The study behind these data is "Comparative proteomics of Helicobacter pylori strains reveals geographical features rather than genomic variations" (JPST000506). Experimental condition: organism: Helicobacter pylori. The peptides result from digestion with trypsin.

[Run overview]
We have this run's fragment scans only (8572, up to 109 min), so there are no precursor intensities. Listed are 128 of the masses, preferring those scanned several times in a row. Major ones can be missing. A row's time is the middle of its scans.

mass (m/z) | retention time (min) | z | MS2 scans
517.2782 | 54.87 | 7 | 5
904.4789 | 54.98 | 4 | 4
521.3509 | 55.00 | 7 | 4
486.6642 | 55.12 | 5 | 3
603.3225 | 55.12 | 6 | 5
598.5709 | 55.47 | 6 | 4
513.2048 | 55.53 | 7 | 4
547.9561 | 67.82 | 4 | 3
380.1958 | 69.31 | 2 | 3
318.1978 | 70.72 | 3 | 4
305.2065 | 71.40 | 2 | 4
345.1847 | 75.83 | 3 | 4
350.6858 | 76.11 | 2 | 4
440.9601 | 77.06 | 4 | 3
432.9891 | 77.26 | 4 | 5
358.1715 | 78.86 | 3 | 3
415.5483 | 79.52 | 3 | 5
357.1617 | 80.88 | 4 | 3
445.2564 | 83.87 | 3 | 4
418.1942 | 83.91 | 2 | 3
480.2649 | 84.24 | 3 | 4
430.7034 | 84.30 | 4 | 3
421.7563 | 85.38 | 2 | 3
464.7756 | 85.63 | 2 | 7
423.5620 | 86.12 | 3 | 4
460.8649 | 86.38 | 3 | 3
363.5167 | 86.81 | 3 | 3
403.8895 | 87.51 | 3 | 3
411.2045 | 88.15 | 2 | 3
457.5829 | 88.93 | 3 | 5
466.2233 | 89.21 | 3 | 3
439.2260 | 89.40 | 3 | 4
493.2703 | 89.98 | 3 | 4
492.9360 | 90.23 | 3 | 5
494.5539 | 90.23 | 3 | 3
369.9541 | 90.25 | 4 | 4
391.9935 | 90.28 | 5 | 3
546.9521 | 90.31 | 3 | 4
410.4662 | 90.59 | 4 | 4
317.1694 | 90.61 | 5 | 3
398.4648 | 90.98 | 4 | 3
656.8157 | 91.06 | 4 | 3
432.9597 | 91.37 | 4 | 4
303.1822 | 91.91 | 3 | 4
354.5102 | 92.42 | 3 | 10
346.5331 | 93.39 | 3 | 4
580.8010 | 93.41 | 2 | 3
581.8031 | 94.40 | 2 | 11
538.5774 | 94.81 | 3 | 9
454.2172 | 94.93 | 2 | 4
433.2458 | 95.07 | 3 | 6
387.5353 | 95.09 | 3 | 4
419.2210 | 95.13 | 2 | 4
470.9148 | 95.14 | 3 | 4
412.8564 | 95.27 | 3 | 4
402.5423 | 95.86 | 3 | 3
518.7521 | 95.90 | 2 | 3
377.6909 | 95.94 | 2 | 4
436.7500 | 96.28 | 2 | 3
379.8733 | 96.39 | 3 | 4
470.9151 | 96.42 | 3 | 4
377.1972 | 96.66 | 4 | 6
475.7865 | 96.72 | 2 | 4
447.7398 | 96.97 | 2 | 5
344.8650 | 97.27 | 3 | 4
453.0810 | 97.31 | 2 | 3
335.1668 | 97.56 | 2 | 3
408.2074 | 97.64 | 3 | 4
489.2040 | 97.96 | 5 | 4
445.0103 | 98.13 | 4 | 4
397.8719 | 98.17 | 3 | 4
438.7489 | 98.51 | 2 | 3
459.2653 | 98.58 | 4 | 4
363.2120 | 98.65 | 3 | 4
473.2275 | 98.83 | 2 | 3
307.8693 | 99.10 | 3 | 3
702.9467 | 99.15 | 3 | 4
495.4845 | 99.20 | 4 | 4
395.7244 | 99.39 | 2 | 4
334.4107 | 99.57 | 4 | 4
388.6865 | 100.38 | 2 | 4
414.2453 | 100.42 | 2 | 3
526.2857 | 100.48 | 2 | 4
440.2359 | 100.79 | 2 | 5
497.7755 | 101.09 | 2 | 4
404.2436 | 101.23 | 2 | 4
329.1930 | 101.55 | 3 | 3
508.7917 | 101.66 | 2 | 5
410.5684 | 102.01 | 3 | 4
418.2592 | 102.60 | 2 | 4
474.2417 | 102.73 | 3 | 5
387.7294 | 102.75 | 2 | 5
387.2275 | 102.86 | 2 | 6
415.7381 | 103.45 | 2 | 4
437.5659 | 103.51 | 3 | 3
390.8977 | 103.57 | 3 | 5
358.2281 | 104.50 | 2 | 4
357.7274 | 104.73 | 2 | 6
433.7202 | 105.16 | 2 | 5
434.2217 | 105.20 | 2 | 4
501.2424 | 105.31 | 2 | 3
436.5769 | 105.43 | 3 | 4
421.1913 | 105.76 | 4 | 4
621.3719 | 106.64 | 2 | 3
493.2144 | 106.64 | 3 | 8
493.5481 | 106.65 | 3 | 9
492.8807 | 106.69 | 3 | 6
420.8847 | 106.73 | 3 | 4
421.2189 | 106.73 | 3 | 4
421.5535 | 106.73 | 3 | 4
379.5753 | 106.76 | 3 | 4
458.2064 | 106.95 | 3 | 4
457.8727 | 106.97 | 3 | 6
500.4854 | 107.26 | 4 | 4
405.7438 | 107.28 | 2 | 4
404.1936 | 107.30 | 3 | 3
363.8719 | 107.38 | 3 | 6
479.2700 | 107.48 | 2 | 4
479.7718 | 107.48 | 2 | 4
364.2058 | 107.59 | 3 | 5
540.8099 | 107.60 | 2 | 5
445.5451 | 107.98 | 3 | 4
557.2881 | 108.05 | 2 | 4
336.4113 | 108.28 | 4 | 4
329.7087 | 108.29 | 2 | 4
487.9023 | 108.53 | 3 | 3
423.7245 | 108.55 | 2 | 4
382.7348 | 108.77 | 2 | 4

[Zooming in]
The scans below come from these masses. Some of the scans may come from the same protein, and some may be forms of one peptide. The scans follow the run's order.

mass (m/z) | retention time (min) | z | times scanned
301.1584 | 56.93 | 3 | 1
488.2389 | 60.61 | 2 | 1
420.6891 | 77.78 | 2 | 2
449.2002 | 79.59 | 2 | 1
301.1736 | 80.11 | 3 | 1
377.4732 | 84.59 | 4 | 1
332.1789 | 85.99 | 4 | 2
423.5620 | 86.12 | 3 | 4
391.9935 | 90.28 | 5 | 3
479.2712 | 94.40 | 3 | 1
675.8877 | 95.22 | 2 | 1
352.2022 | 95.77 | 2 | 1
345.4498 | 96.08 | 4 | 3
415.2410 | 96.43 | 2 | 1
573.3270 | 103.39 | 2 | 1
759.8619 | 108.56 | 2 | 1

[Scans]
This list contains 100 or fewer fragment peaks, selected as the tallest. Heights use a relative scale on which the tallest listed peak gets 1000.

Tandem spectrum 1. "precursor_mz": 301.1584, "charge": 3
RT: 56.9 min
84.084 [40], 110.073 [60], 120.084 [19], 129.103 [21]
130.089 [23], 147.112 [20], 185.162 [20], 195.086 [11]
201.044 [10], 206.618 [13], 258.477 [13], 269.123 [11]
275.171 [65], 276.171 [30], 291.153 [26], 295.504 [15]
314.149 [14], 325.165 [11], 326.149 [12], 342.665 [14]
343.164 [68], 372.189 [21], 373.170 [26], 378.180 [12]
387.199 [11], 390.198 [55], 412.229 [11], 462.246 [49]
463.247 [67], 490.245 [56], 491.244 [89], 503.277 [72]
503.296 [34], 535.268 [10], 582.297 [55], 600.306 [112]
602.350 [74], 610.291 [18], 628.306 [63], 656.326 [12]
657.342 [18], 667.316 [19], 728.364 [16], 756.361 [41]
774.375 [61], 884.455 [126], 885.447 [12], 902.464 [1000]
Match: ERGFHGAK
ID confidence: probable, 90%
Ion assignments:
147.112  y1+
275.171  y3+
412.229  y4+
206.618  y4++
490.245  b4+
314.149  b5++
342.665  b6++
378.180  b7++
129.103  y1-H2O+
269.123  b2-NH3+
325.165  b3-H2O+
326.149  b3-NH3+
462.246  a4+
110.073  imm(H)
120.084  imm(F)

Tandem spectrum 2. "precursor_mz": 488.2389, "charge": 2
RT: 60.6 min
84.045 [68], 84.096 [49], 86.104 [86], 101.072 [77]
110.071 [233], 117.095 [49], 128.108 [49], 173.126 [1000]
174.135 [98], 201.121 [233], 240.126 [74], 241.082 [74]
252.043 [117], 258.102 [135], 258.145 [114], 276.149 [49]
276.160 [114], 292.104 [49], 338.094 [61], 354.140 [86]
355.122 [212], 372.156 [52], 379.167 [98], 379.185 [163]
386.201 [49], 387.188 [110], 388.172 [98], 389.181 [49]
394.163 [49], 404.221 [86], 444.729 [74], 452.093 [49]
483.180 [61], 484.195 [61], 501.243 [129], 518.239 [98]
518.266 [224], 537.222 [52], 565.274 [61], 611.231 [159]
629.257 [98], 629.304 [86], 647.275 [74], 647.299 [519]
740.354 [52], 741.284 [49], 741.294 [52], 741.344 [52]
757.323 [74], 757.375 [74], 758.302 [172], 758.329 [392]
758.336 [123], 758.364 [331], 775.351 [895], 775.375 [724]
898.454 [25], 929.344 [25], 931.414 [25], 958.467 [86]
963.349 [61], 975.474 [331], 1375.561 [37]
Match: SLQENQEK
ID confidence: confident, 99%
Ion assignments:
276.160  y2+
404.221  y3+
518.266  y4+
647.299  y5+
775.351  y6+
444.729  y7++
201.121  b2+
258.145  y2-H2O+
386.201  y3-H2O+
387.188  y3-NH3+
501.243  y4-NH3+
629.304  y5-H2O+
758.329  y6-NH3+
379.185  y6-H2O++
173.126  a2+
372.156  internal QEN
84.045  imm(E-H2O)
101.072  imm(Q)

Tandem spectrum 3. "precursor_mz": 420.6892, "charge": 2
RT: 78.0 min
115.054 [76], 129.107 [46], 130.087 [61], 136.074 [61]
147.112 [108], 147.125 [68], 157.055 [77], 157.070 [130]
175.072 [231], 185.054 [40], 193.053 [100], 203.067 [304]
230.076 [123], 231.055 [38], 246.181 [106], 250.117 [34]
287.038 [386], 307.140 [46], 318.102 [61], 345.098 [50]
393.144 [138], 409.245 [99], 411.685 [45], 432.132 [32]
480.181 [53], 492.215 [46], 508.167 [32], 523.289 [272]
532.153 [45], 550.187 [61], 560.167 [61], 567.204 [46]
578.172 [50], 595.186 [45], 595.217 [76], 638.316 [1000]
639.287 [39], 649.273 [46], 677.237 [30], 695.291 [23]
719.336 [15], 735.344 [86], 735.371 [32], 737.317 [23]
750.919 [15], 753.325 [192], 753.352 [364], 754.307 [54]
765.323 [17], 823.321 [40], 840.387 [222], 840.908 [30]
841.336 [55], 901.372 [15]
Match: SDDNYVK
ID confidence: confident, 99%
Ion assignments:
147.112  y1+
246.181  y2+
409.245  y3+
523.289  y4+
638.316  y5+
753.352  y6+
203.067  b2+
432.132  b4+
130.087  y1-NH3+
185.054  b2-H2O+
578.172  b5-NH3+
677.237  b6-NH3+
175.072  a2+
411.685  precursor-H2O++
230.076  internal DN
393.144  internal DNY
508.167  internal DDNY
136.074  imm(Y)

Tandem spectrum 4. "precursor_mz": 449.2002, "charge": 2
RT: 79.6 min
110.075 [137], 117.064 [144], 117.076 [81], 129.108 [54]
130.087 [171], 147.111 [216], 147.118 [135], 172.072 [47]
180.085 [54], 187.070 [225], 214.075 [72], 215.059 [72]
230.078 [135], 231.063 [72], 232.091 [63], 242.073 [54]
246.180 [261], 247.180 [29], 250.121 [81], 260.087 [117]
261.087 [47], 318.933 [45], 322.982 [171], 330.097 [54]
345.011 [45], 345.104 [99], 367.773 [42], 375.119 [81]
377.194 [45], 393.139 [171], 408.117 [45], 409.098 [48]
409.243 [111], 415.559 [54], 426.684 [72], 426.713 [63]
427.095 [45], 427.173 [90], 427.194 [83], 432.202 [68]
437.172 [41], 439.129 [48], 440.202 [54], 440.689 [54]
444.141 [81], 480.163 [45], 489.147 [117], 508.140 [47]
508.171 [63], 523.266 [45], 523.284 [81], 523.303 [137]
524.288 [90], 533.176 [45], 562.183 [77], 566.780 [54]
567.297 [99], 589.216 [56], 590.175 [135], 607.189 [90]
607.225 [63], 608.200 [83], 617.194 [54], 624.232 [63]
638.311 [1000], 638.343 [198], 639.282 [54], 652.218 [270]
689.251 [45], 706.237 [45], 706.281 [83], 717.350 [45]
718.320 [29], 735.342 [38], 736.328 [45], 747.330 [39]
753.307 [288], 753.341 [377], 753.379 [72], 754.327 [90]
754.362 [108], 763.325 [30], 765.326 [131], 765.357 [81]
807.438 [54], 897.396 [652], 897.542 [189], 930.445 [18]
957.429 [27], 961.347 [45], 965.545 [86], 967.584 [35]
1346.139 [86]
Relative to scan 3, the neutral mass is about 57.02 Da heavier. Recurring here: that scan's y1+, y2+, y3+, y4+, y5+ and y6+. Moved by the same mass: scan 3's b2+ to 260.087.
Match: [Carbamidomethyl]-SDDNYVK
ID confidence: likely, 80%
Other possibilities: SD[Carbamidomethyl]DNYVK - unlikely, 5%
Ion assignments for the first candidate:
147.111  y1+
246.180  y2+
409.243  y3+
523.284  y4+
638.311  y5+
753.341  y6+
260.087  b2+
375.119  b3+
652.218  b5+
130.087  y1-NH3+
242.073  b2-H2O+
117.064  a1+
232.091  a2+
440.689  precursor-NH3++
897.396  precursor+
345.104  internal DDN
393.139  internal DNY

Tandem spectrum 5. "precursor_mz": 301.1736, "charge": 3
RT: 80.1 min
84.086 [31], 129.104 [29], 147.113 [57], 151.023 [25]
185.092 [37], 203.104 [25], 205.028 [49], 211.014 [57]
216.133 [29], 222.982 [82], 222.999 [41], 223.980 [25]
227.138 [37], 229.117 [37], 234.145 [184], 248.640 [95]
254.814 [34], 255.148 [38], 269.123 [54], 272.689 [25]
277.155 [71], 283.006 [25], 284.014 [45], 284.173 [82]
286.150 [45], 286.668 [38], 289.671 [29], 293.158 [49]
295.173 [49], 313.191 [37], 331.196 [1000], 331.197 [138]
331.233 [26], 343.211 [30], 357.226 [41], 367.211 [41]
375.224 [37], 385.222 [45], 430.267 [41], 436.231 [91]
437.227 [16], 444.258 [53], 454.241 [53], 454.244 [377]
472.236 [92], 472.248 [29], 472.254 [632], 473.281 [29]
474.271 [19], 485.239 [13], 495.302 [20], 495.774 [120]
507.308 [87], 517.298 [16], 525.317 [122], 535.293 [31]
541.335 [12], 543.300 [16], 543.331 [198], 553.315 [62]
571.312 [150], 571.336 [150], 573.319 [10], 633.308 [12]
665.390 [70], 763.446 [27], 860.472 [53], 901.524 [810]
Match: ERVSVPSK
ID confidence: confident, 99%
Ion assignments:
147.113  y1+
234.145  y2+
331.197  y3+
430.267  y4+
517.298  y5+
286.150  b2+
385.222  b3+
472.254  b4+
571.312  b5+
129.104  y1-H2O+
216.133  y2-H2O+
313.191  y3-H2O+
269.123  b2-NH3+
367.211  b3-H2O+
454.241  b4-H2O+
553.315  b5-H2O+
277.155  b5-H2O++
357.226  a3+
444.258  a4+
295.173  precursor-H2O+++
343.211  internal RVS

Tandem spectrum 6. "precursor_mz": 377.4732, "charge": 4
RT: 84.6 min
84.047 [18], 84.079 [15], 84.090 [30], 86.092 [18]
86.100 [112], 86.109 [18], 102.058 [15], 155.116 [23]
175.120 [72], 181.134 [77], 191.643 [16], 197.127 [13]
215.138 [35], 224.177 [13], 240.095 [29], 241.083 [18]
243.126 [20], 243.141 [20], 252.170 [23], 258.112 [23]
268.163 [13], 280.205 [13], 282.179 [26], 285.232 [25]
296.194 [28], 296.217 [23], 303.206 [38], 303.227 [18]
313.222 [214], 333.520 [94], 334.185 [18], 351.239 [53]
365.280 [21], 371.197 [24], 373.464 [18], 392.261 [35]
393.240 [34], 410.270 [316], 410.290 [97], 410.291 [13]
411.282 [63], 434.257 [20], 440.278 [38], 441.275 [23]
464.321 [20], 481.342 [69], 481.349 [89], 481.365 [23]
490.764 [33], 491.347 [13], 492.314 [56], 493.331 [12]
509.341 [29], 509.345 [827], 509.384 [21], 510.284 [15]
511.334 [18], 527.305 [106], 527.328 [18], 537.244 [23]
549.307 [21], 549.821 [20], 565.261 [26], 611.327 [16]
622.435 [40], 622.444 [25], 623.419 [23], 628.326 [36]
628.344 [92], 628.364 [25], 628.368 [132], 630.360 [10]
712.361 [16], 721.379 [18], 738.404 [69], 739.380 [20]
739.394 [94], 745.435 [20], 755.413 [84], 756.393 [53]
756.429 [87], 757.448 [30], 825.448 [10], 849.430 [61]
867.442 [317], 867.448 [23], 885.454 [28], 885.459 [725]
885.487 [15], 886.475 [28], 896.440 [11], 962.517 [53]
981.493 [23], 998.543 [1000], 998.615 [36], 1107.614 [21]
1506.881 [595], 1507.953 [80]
Match: KIAPVIEQTSHKR
ID confidence: confident, 99%
Ion assignments:
175.120  y1+
440.278  y3+
527.305  y4+
628.344  y5+
885.454  y7+
998.543  y8+
333.520  y8+++
549.307  y9++
313.222  b3+
410.270  b4+
509.345  b5+
622.435  b6+
510.284  y4-NH3+
611.327  y5-NH3+
738.404  y6-H2O+
739.380  y6-NH3+
867.442  y7-H2O+
981.493  y8-NH3+
490.764  y8-H2O++
224.177  b2-H2O+
296.194  b3-NH3+
392.261  b4-H2O+
197.127  b4-NH3++
492.314  b5-NH3+
303.206  b6-NH3++
285.232  a3+
481.349  a5+
1506.881  precursor+
282.179  internal IAP

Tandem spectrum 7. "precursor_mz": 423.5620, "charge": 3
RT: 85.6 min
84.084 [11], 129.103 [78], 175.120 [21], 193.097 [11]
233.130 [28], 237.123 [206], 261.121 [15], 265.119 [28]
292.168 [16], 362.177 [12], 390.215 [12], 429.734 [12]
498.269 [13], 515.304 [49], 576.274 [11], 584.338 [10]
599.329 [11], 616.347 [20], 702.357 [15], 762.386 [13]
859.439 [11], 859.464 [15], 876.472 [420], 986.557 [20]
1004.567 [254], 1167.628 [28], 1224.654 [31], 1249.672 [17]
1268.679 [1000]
Match: TYKPYTPSRR
ID confidence: confident, 99%
Ion assignments:
175.120  y1+
515.304  y4+
616.347  y5+
390.215  y6++
876.472  y7+
1004.567  y8+
1167.628  y9+
265.119  b2+
498.269  y4-NH3+
599.329  y5-NH3+
762.386  y6-NH3+
859.439  y7-NH3+
429.734  y7-H2O++
986.557  y8-H2O+
237.123  a2+
1268.679  precursor+
292.168  internal YK
702.357  internal PYTPSR

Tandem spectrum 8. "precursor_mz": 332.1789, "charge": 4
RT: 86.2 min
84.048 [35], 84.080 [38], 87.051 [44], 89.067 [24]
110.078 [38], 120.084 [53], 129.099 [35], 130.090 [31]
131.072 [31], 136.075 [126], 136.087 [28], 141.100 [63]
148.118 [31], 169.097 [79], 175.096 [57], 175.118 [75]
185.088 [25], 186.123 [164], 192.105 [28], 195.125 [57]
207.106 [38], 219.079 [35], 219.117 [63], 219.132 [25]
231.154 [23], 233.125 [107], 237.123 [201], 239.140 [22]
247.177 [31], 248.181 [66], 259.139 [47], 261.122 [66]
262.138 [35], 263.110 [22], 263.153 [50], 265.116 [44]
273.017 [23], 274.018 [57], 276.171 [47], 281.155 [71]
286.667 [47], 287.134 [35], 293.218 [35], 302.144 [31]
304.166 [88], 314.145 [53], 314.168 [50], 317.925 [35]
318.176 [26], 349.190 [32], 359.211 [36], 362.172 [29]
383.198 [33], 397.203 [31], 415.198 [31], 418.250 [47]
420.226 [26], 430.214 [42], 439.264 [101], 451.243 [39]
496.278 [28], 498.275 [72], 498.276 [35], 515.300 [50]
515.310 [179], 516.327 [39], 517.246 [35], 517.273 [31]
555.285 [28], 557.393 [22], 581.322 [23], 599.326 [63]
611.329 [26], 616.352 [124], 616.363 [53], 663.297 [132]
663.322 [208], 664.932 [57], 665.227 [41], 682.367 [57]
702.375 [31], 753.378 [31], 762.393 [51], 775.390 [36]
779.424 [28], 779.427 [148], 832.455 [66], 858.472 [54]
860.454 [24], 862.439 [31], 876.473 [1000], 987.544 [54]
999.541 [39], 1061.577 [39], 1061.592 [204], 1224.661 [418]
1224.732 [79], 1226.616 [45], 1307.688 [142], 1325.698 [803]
Relative to scan 7, the neutral mass is about 57.02 Da heavier. Shared peaks include scan 7's y1+, y4+, y5+ and y7+.
Match: [Carbamidomethyl]-TYKPYTPSRR
ID confidence: possible, 55%
Other possibilities: TYK[Carbamidomethyl]PYTPSRR - unlikely, 35%
Ion assignments for the first candidate:
175.118  y1+
418.250  y3+
515.310  y4+
616.352  y5+
779.424  y6+
876.473  y7+
498.276  y4-NH3+
599.326  y5-NH3+
762.393  y6-NH3+
858.472  y7-H2O+
987.544  y8-NH3+
397.203  b6-H2O++
1325.698  precursor+
362.172  internal PYT
84.080  imm(K-NH3)
136.075  imm(Y)

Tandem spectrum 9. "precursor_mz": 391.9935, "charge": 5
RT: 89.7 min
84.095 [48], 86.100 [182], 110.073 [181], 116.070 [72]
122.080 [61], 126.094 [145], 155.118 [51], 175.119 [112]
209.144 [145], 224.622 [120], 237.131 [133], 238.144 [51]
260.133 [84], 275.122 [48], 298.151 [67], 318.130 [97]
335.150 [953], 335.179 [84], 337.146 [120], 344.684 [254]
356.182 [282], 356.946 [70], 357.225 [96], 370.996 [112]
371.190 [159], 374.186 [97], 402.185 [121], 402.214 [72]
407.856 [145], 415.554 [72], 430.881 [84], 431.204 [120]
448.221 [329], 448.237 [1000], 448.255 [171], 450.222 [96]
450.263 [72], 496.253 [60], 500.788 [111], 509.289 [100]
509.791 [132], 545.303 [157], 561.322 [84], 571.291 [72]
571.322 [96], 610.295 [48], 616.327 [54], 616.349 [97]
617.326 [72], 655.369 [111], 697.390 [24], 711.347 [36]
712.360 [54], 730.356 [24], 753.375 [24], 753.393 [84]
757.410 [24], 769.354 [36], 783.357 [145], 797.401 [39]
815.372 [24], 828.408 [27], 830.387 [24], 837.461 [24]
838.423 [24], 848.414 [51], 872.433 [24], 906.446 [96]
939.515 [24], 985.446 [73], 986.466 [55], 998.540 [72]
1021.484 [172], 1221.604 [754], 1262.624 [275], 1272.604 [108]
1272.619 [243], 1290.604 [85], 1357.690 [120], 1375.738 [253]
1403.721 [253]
Match: no reliable match

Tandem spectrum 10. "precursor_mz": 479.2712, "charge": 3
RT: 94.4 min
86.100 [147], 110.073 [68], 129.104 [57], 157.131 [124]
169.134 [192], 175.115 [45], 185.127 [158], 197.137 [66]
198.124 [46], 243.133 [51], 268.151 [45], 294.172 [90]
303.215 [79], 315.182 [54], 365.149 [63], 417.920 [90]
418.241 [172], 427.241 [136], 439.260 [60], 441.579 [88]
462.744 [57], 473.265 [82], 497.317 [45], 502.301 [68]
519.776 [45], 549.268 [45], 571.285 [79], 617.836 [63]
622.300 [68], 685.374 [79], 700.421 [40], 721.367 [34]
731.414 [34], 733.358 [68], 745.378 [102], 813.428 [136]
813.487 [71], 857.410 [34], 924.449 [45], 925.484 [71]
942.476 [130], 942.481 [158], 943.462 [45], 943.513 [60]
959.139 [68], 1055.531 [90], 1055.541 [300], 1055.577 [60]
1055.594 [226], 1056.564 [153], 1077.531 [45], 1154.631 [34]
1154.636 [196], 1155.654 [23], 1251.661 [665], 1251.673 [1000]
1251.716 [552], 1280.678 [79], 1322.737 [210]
Match: IAPVIEQTSH[Carbamidomethyl]KR
ID confidence: likely, 70%
Ion assignments:
175.115  y1+
303.215  y2+
685.374  y5+
813.428  y6+
942.476  y7+
1055.577  y8+
1154.631  y9+
1251.673  y10+
1322.737  y11+
441.579  y11+++
185.127  b2+
924.449  y7-H2O+
462.744  y7-H2O++
519.776  y8-NH3++
617.836  y10-NH3++
157.131  a2+
473.265  precursor-H2O+++
110.073  imm(H)

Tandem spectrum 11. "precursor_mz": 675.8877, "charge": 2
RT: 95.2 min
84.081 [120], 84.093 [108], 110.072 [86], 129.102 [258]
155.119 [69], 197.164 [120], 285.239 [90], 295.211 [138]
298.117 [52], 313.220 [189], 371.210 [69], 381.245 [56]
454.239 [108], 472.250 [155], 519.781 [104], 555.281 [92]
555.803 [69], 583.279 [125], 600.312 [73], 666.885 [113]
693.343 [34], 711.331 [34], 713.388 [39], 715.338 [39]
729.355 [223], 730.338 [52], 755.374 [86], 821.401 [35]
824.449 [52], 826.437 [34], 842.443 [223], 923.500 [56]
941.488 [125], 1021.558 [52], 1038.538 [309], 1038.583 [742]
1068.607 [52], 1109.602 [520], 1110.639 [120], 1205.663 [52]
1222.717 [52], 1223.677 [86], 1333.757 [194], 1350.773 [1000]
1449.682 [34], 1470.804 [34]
Against scan 6, the neutral mass is about 156.10 Da lighter. The peaks in common include scan 6's b3+. Shifted by that mass: that scan's y4+ to 371.210 (y3+ here), y5+ to 472.250 (y4+ here), y7+ to 729.355 (y6+ here), y8+ to 842.443 (y7+ here).
Match: KIAPVIEQTSHK
ID confidence: confident, 99%
Ion assignments:
371.210  y3+
472.250  y4+
600.312  y5+
729.355  y6+
842.443  y7+
941.488  y8+
1038.538  y9+
519.781  y9++
1109.602  y10+
313.220  b3+
129.102  y1-H2O+
454.239  y4-H2O+
583.279  y5-NH3+
711.331  y6-H2O+
923.500  y8-H2O+
1205.663  y11-NH3+
295.211  b3-H2O+
666.885  precursor-H2O++
1350.773  precursor+
84.081  imm(K-NH3)
110.072  imm(H)

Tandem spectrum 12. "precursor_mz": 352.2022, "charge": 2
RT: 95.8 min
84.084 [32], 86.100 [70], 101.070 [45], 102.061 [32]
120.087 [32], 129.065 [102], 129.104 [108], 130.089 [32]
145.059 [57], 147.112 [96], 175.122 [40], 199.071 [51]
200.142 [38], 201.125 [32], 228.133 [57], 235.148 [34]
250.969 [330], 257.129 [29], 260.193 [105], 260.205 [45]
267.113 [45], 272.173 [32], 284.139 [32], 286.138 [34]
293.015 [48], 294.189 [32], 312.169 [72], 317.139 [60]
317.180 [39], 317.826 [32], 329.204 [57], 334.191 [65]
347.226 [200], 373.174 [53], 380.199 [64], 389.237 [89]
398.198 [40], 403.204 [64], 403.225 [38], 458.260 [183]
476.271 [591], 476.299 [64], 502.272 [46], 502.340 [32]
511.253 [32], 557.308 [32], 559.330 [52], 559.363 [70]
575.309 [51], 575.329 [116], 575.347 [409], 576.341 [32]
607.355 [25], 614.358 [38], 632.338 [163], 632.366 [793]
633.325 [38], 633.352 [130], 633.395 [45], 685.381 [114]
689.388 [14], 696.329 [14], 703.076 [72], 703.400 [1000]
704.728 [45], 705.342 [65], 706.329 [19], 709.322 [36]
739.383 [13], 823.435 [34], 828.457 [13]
Match: AGVESLK
ID confidence: confident, 99%
Ion assignments:
147.112  y1+
260.193  y2+
347.226  y3+
476.271  y4+
575.347  y5+
632.366  y6+
129.065  b2+
228.133  b3+
458.260  y4-H2O+
614.358  y6-H2O+
101.070  a2+
200.142  a3+
286.138  internal GVE

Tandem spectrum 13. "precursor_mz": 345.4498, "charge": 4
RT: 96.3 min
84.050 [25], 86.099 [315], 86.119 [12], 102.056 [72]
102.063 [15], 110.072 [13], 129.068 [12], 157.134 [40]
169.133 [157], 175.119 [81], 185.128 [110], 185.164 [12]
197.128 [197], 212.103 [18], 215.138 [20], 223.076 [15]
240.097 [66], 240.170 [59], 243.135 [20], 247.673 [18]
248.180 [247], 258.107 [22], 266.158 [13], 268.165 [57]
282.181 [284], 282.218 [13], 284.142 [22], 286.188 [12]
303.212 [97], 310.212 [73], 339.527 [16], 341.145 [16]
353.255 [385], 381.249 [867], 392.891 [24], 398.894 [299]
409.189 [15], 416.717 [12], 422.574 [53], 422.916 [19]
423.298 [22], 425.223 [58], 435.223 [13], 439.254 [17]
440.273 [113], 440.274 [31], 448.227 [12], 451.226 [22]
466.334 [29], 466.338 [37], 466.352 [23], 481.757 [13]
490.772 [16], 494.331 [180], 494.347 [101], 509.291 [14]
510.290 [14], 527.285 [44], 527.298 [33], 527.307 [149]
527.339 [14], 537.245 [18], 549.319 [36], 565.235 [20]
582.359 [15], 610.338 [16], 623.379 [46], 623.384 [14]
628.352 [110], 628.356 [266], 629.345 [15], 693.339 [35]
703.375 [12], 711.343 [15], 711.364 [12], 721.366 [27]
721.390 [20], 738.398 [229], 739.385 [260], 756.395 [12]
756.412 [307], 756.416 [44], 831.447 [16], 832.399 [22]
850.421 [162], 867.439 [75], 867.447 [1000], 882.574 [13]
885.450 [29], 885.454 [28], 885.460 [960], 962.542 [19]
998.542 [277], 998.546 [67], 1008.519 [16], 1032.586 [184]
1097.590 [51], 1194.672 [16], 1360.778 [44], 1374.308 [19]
Compared with scan 6, the neutral mass is about 128.09 Da lighter. Recurring here: scan 6's y1+, y3+, y4+, y5+, y7+ and y8+. Moved by the same mass: that scan's b3+ to 185.128 (b2+ here), b4+ to 282.181 (b3+ here), b5+ to 381.249 (b4+ here), b6+ to 494.331 (b5+ here).
Match: IAPVIEQTSHKR
ID confidence: confident, 99%
Ion assignments:
175.119  y1+
303.212  y2+
440.273  y3+
527.307  y4+
628.352  y5+
756.412  y6+
885.454  y7+
998.542  y8+
1097.590  y9+
1194.672  y10+
398.894  y10+++
422.574  y11+++
185.128  b2+
282.181  b3+
381.249  b4+
494.331  b5+
623.379  b6+
286.188  y2-NH3+
509.291  y4-H2O+
610.338  y5-H2O+
738.398  y6-H2O+
739.385  y6-NH3+
867.447  y7-H2O+
490.772  y8-H2O++
157.134  a2+
353.255  a4+
466.338  a5+
169.133  internal PV-CO
197.128  internal PV
215.138  internal IE-CO
240.097  internal EQ-H2O
243.135  internal IE
258.107  internal EQ
268.165  internal APV
310.212  internal PVI
439.254  internal PVIE
86.099  imm(L/I)
102.056  imm(E)
110.072  imm(H)

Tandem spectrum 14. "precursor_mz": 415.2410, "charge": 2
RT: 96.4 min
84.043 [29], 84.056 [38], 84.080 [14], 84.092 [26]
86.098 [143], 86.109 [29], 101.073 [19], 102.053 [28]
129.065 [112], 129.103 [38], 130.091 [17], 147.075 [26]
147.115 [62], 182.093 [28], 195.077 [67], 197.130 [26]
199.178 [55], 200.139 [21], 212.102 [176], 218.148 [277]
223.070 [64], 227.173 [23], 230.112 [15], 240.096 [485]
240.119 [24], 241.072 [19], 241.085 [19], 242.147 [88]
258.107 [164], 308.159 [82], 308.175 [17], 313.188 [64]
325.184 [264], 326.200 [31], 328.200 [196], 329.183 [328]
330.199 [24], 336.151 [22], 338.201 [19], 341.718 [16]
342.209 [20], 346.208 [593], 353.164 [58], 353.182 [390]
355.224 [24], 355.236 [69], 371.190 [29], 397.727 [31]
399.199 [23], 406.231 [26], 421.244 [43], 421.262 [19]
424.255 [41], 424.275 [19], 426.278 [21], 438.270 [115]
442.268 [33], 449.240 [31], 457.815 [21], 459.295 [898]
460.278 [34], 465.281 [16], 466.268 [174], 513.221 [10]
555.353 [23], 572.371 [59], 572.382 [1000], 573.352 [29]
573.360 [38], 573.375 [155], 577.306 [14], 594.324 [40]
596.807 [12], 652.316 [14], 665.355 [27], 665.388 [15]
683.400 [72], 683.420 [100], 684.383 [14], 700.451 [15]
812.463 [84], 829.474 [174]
Match: EQIIQAK
ID confidence: probable, 85%
Other possibilities: EQILQAK - unlikely, 10%
Ion assignments for the first candidate:
147.115  y1+
218.148  y2+
346.208  y3+
459.295  y4+
572.382  y5+
258.107  b2+
371.190  b3+
129.103  y1-H2O+
200.139  y2-H2O+
328.200  y3-H2O+
329.183  y3-NH3+
442.268  y4-NH3+
555.353  y5-NH3+
683.400  y6-NH3+
342.209  y6-NH3++
240.096  b2-H2O+
241.085  b2-NH3+
353.182  b3-H2O+
466.268  b4-H2O+
594.324  b5-H2O+
665.355  b6-H2O+
102.053  a1+
230.112  a2+
406.231  precursor-H2O++
829.474  precursor+
242.147  internal QI
313.188  internal IQA
355.236  internal QII
84.043  imm(E-H2O)
84.080  imm(K-NH3)
86.098  imm(L/I)

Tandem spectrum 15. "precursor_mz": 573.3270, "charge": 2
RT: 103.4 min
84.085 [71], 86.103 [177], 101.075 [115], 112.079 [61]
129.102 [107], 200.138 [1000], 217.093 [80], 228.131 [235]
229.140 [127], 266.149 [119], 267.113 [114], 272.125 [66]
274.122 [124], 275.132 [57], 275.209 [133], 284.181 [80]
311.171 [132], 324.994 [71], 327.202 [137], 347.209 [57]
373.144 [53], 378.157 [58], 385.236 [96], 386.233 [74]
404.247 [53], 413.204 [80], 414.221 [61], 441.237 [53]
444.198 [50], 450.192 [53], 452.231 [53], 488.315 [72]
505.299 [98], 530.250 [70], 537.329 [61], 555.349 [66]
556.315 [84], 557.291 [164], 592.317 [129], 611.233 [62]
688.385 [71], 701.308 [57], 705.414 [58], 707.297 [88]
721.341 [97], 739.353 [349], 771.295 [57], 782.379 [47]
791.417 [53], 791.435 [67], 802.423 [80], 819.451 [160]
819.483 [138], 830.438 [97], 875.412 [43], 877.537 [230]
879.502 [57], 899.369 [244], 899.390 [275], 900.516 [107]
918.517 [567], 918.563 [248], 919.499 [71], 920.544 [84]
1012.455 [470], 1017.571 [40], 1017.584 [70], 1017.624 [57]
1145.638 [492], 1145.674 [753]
Match: [Carbamidomethyl]-AVVNISTEKK
ID confidence: probable, 90%
Ion assignments:
275.209  y2+
404.247  y3+
505.299  y4+
592.317  y5+
705.414  y6+
819.451  y7+
918.517  y8+
1017.584  y9+
228.131  b2+
327.202  b3+
441.237  b4+
129.102  y1-H2O+
386.233  y3-H2O+
688.385  y6-NH3+
802.423  y7-NH3+
900.516  y8-H2O+
200.138  a2+
1145.638  precursor+

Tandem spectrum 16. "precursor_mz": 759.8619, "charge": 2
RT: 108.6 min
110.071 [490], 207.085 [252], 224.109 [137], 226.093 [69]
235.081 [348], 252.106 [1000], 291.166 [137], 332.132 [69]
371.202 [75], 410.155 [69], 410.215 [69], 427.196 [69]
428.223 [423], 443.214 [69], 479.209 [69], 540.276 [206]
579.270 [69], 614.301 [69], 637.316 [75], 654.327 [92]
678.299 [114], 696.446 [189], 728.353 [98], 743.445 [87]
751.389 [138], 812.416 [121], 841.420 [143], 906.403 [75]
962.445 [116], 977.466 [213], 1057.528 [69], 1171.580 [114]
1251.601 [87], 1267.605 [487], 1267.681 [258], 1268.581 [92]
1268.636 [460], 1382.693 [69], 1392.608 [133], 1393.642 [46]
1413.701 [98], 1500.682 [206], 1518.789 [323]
Match: HNPGGTNINWH[Carbamidomethyl]SK
ID confidence: unlikely, 15%
Other possibilities: HNPGGTNINWHSK[Carbamidomethyl] - unlikely, 10%
Ion assignments for the first candidate:
428.223  y3+
614.301  y4+
728.353  y5+
841.420  y6+
1267.605  y11+
252.106  b2+
678.299  b7+
410.215  y3-H2O+
235.081  b2-NH3+
332.132  b3-NH3+
224.109  a2+
540.276  internal PGGTNI
110.071  imm(H)

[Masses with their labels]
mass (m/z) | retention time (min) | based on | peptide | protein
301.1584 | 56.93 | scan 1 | ERGFHGAK | ureA
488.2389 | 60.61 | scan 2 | SLQENQEK | a variant or close relative of tig
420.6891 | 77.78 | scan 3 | SDDNYVK | ureA
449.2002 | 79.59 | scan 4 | [Carbamidomethyl]-SDDNYVK (site uncertain) | ureA
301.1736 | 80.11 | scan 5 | ERVSVPSK | htrA
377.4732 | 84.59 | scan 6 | KIAPVIEQTSHKR | Beta sliding clamp (A0AB37UY41)
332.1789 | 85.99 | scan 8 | [Carbamidomethyl]-TYKPYTPSRR (site uncertain) | rplB
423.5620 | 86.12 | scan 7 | TYKPYTPSRR | rplB
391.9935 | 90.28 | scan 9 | not assigned | -
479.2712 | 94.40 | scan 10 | IAPVIEQTSH[Carbamidomethyl]KR (uncertain) | Beta sliding clamp (A0AB37UY41), if the peptide is right
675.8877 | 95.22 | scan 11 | KIAPVIEQTSHK | Beta sliding clamp (A0AB37UY41)
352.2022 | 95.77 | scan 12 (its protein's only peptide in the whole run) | AGVESLK | carB (rests on one peptide)
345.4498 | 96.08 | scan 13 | IAPVIEQTSHKR | Beta sliding clamp (A0AB37UY41)
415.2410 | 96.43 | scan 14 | EQIIQAK | hopE
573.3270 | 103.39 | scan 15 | [Carbamidomethyl]-AVVNISTEKK | htrA
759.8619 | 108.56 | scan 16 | HNPGGTNINWH[Carbamidomethyl]SK (only a guess) | hopE, if the peptide is right

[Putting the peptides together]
- Scans 1, 3 and 4: 2 peptides of Urease subunit alpha (ureA, P14916). These scans cover residues 220-234 of its 238 residues.
- Scans 5 and 15: 2 peptides of HtrA (htrA, A0A5P6A7K8). These scans cover residues 31-38 and 55-64 of its 478 residues.
- Scans 6, 11 and 13: 3 peptides of Beta sliding clamp (EC547_06950, A0AB37UY41). These scans cover residues 140-152 of its 374 residues. Scan 10 may belong here too.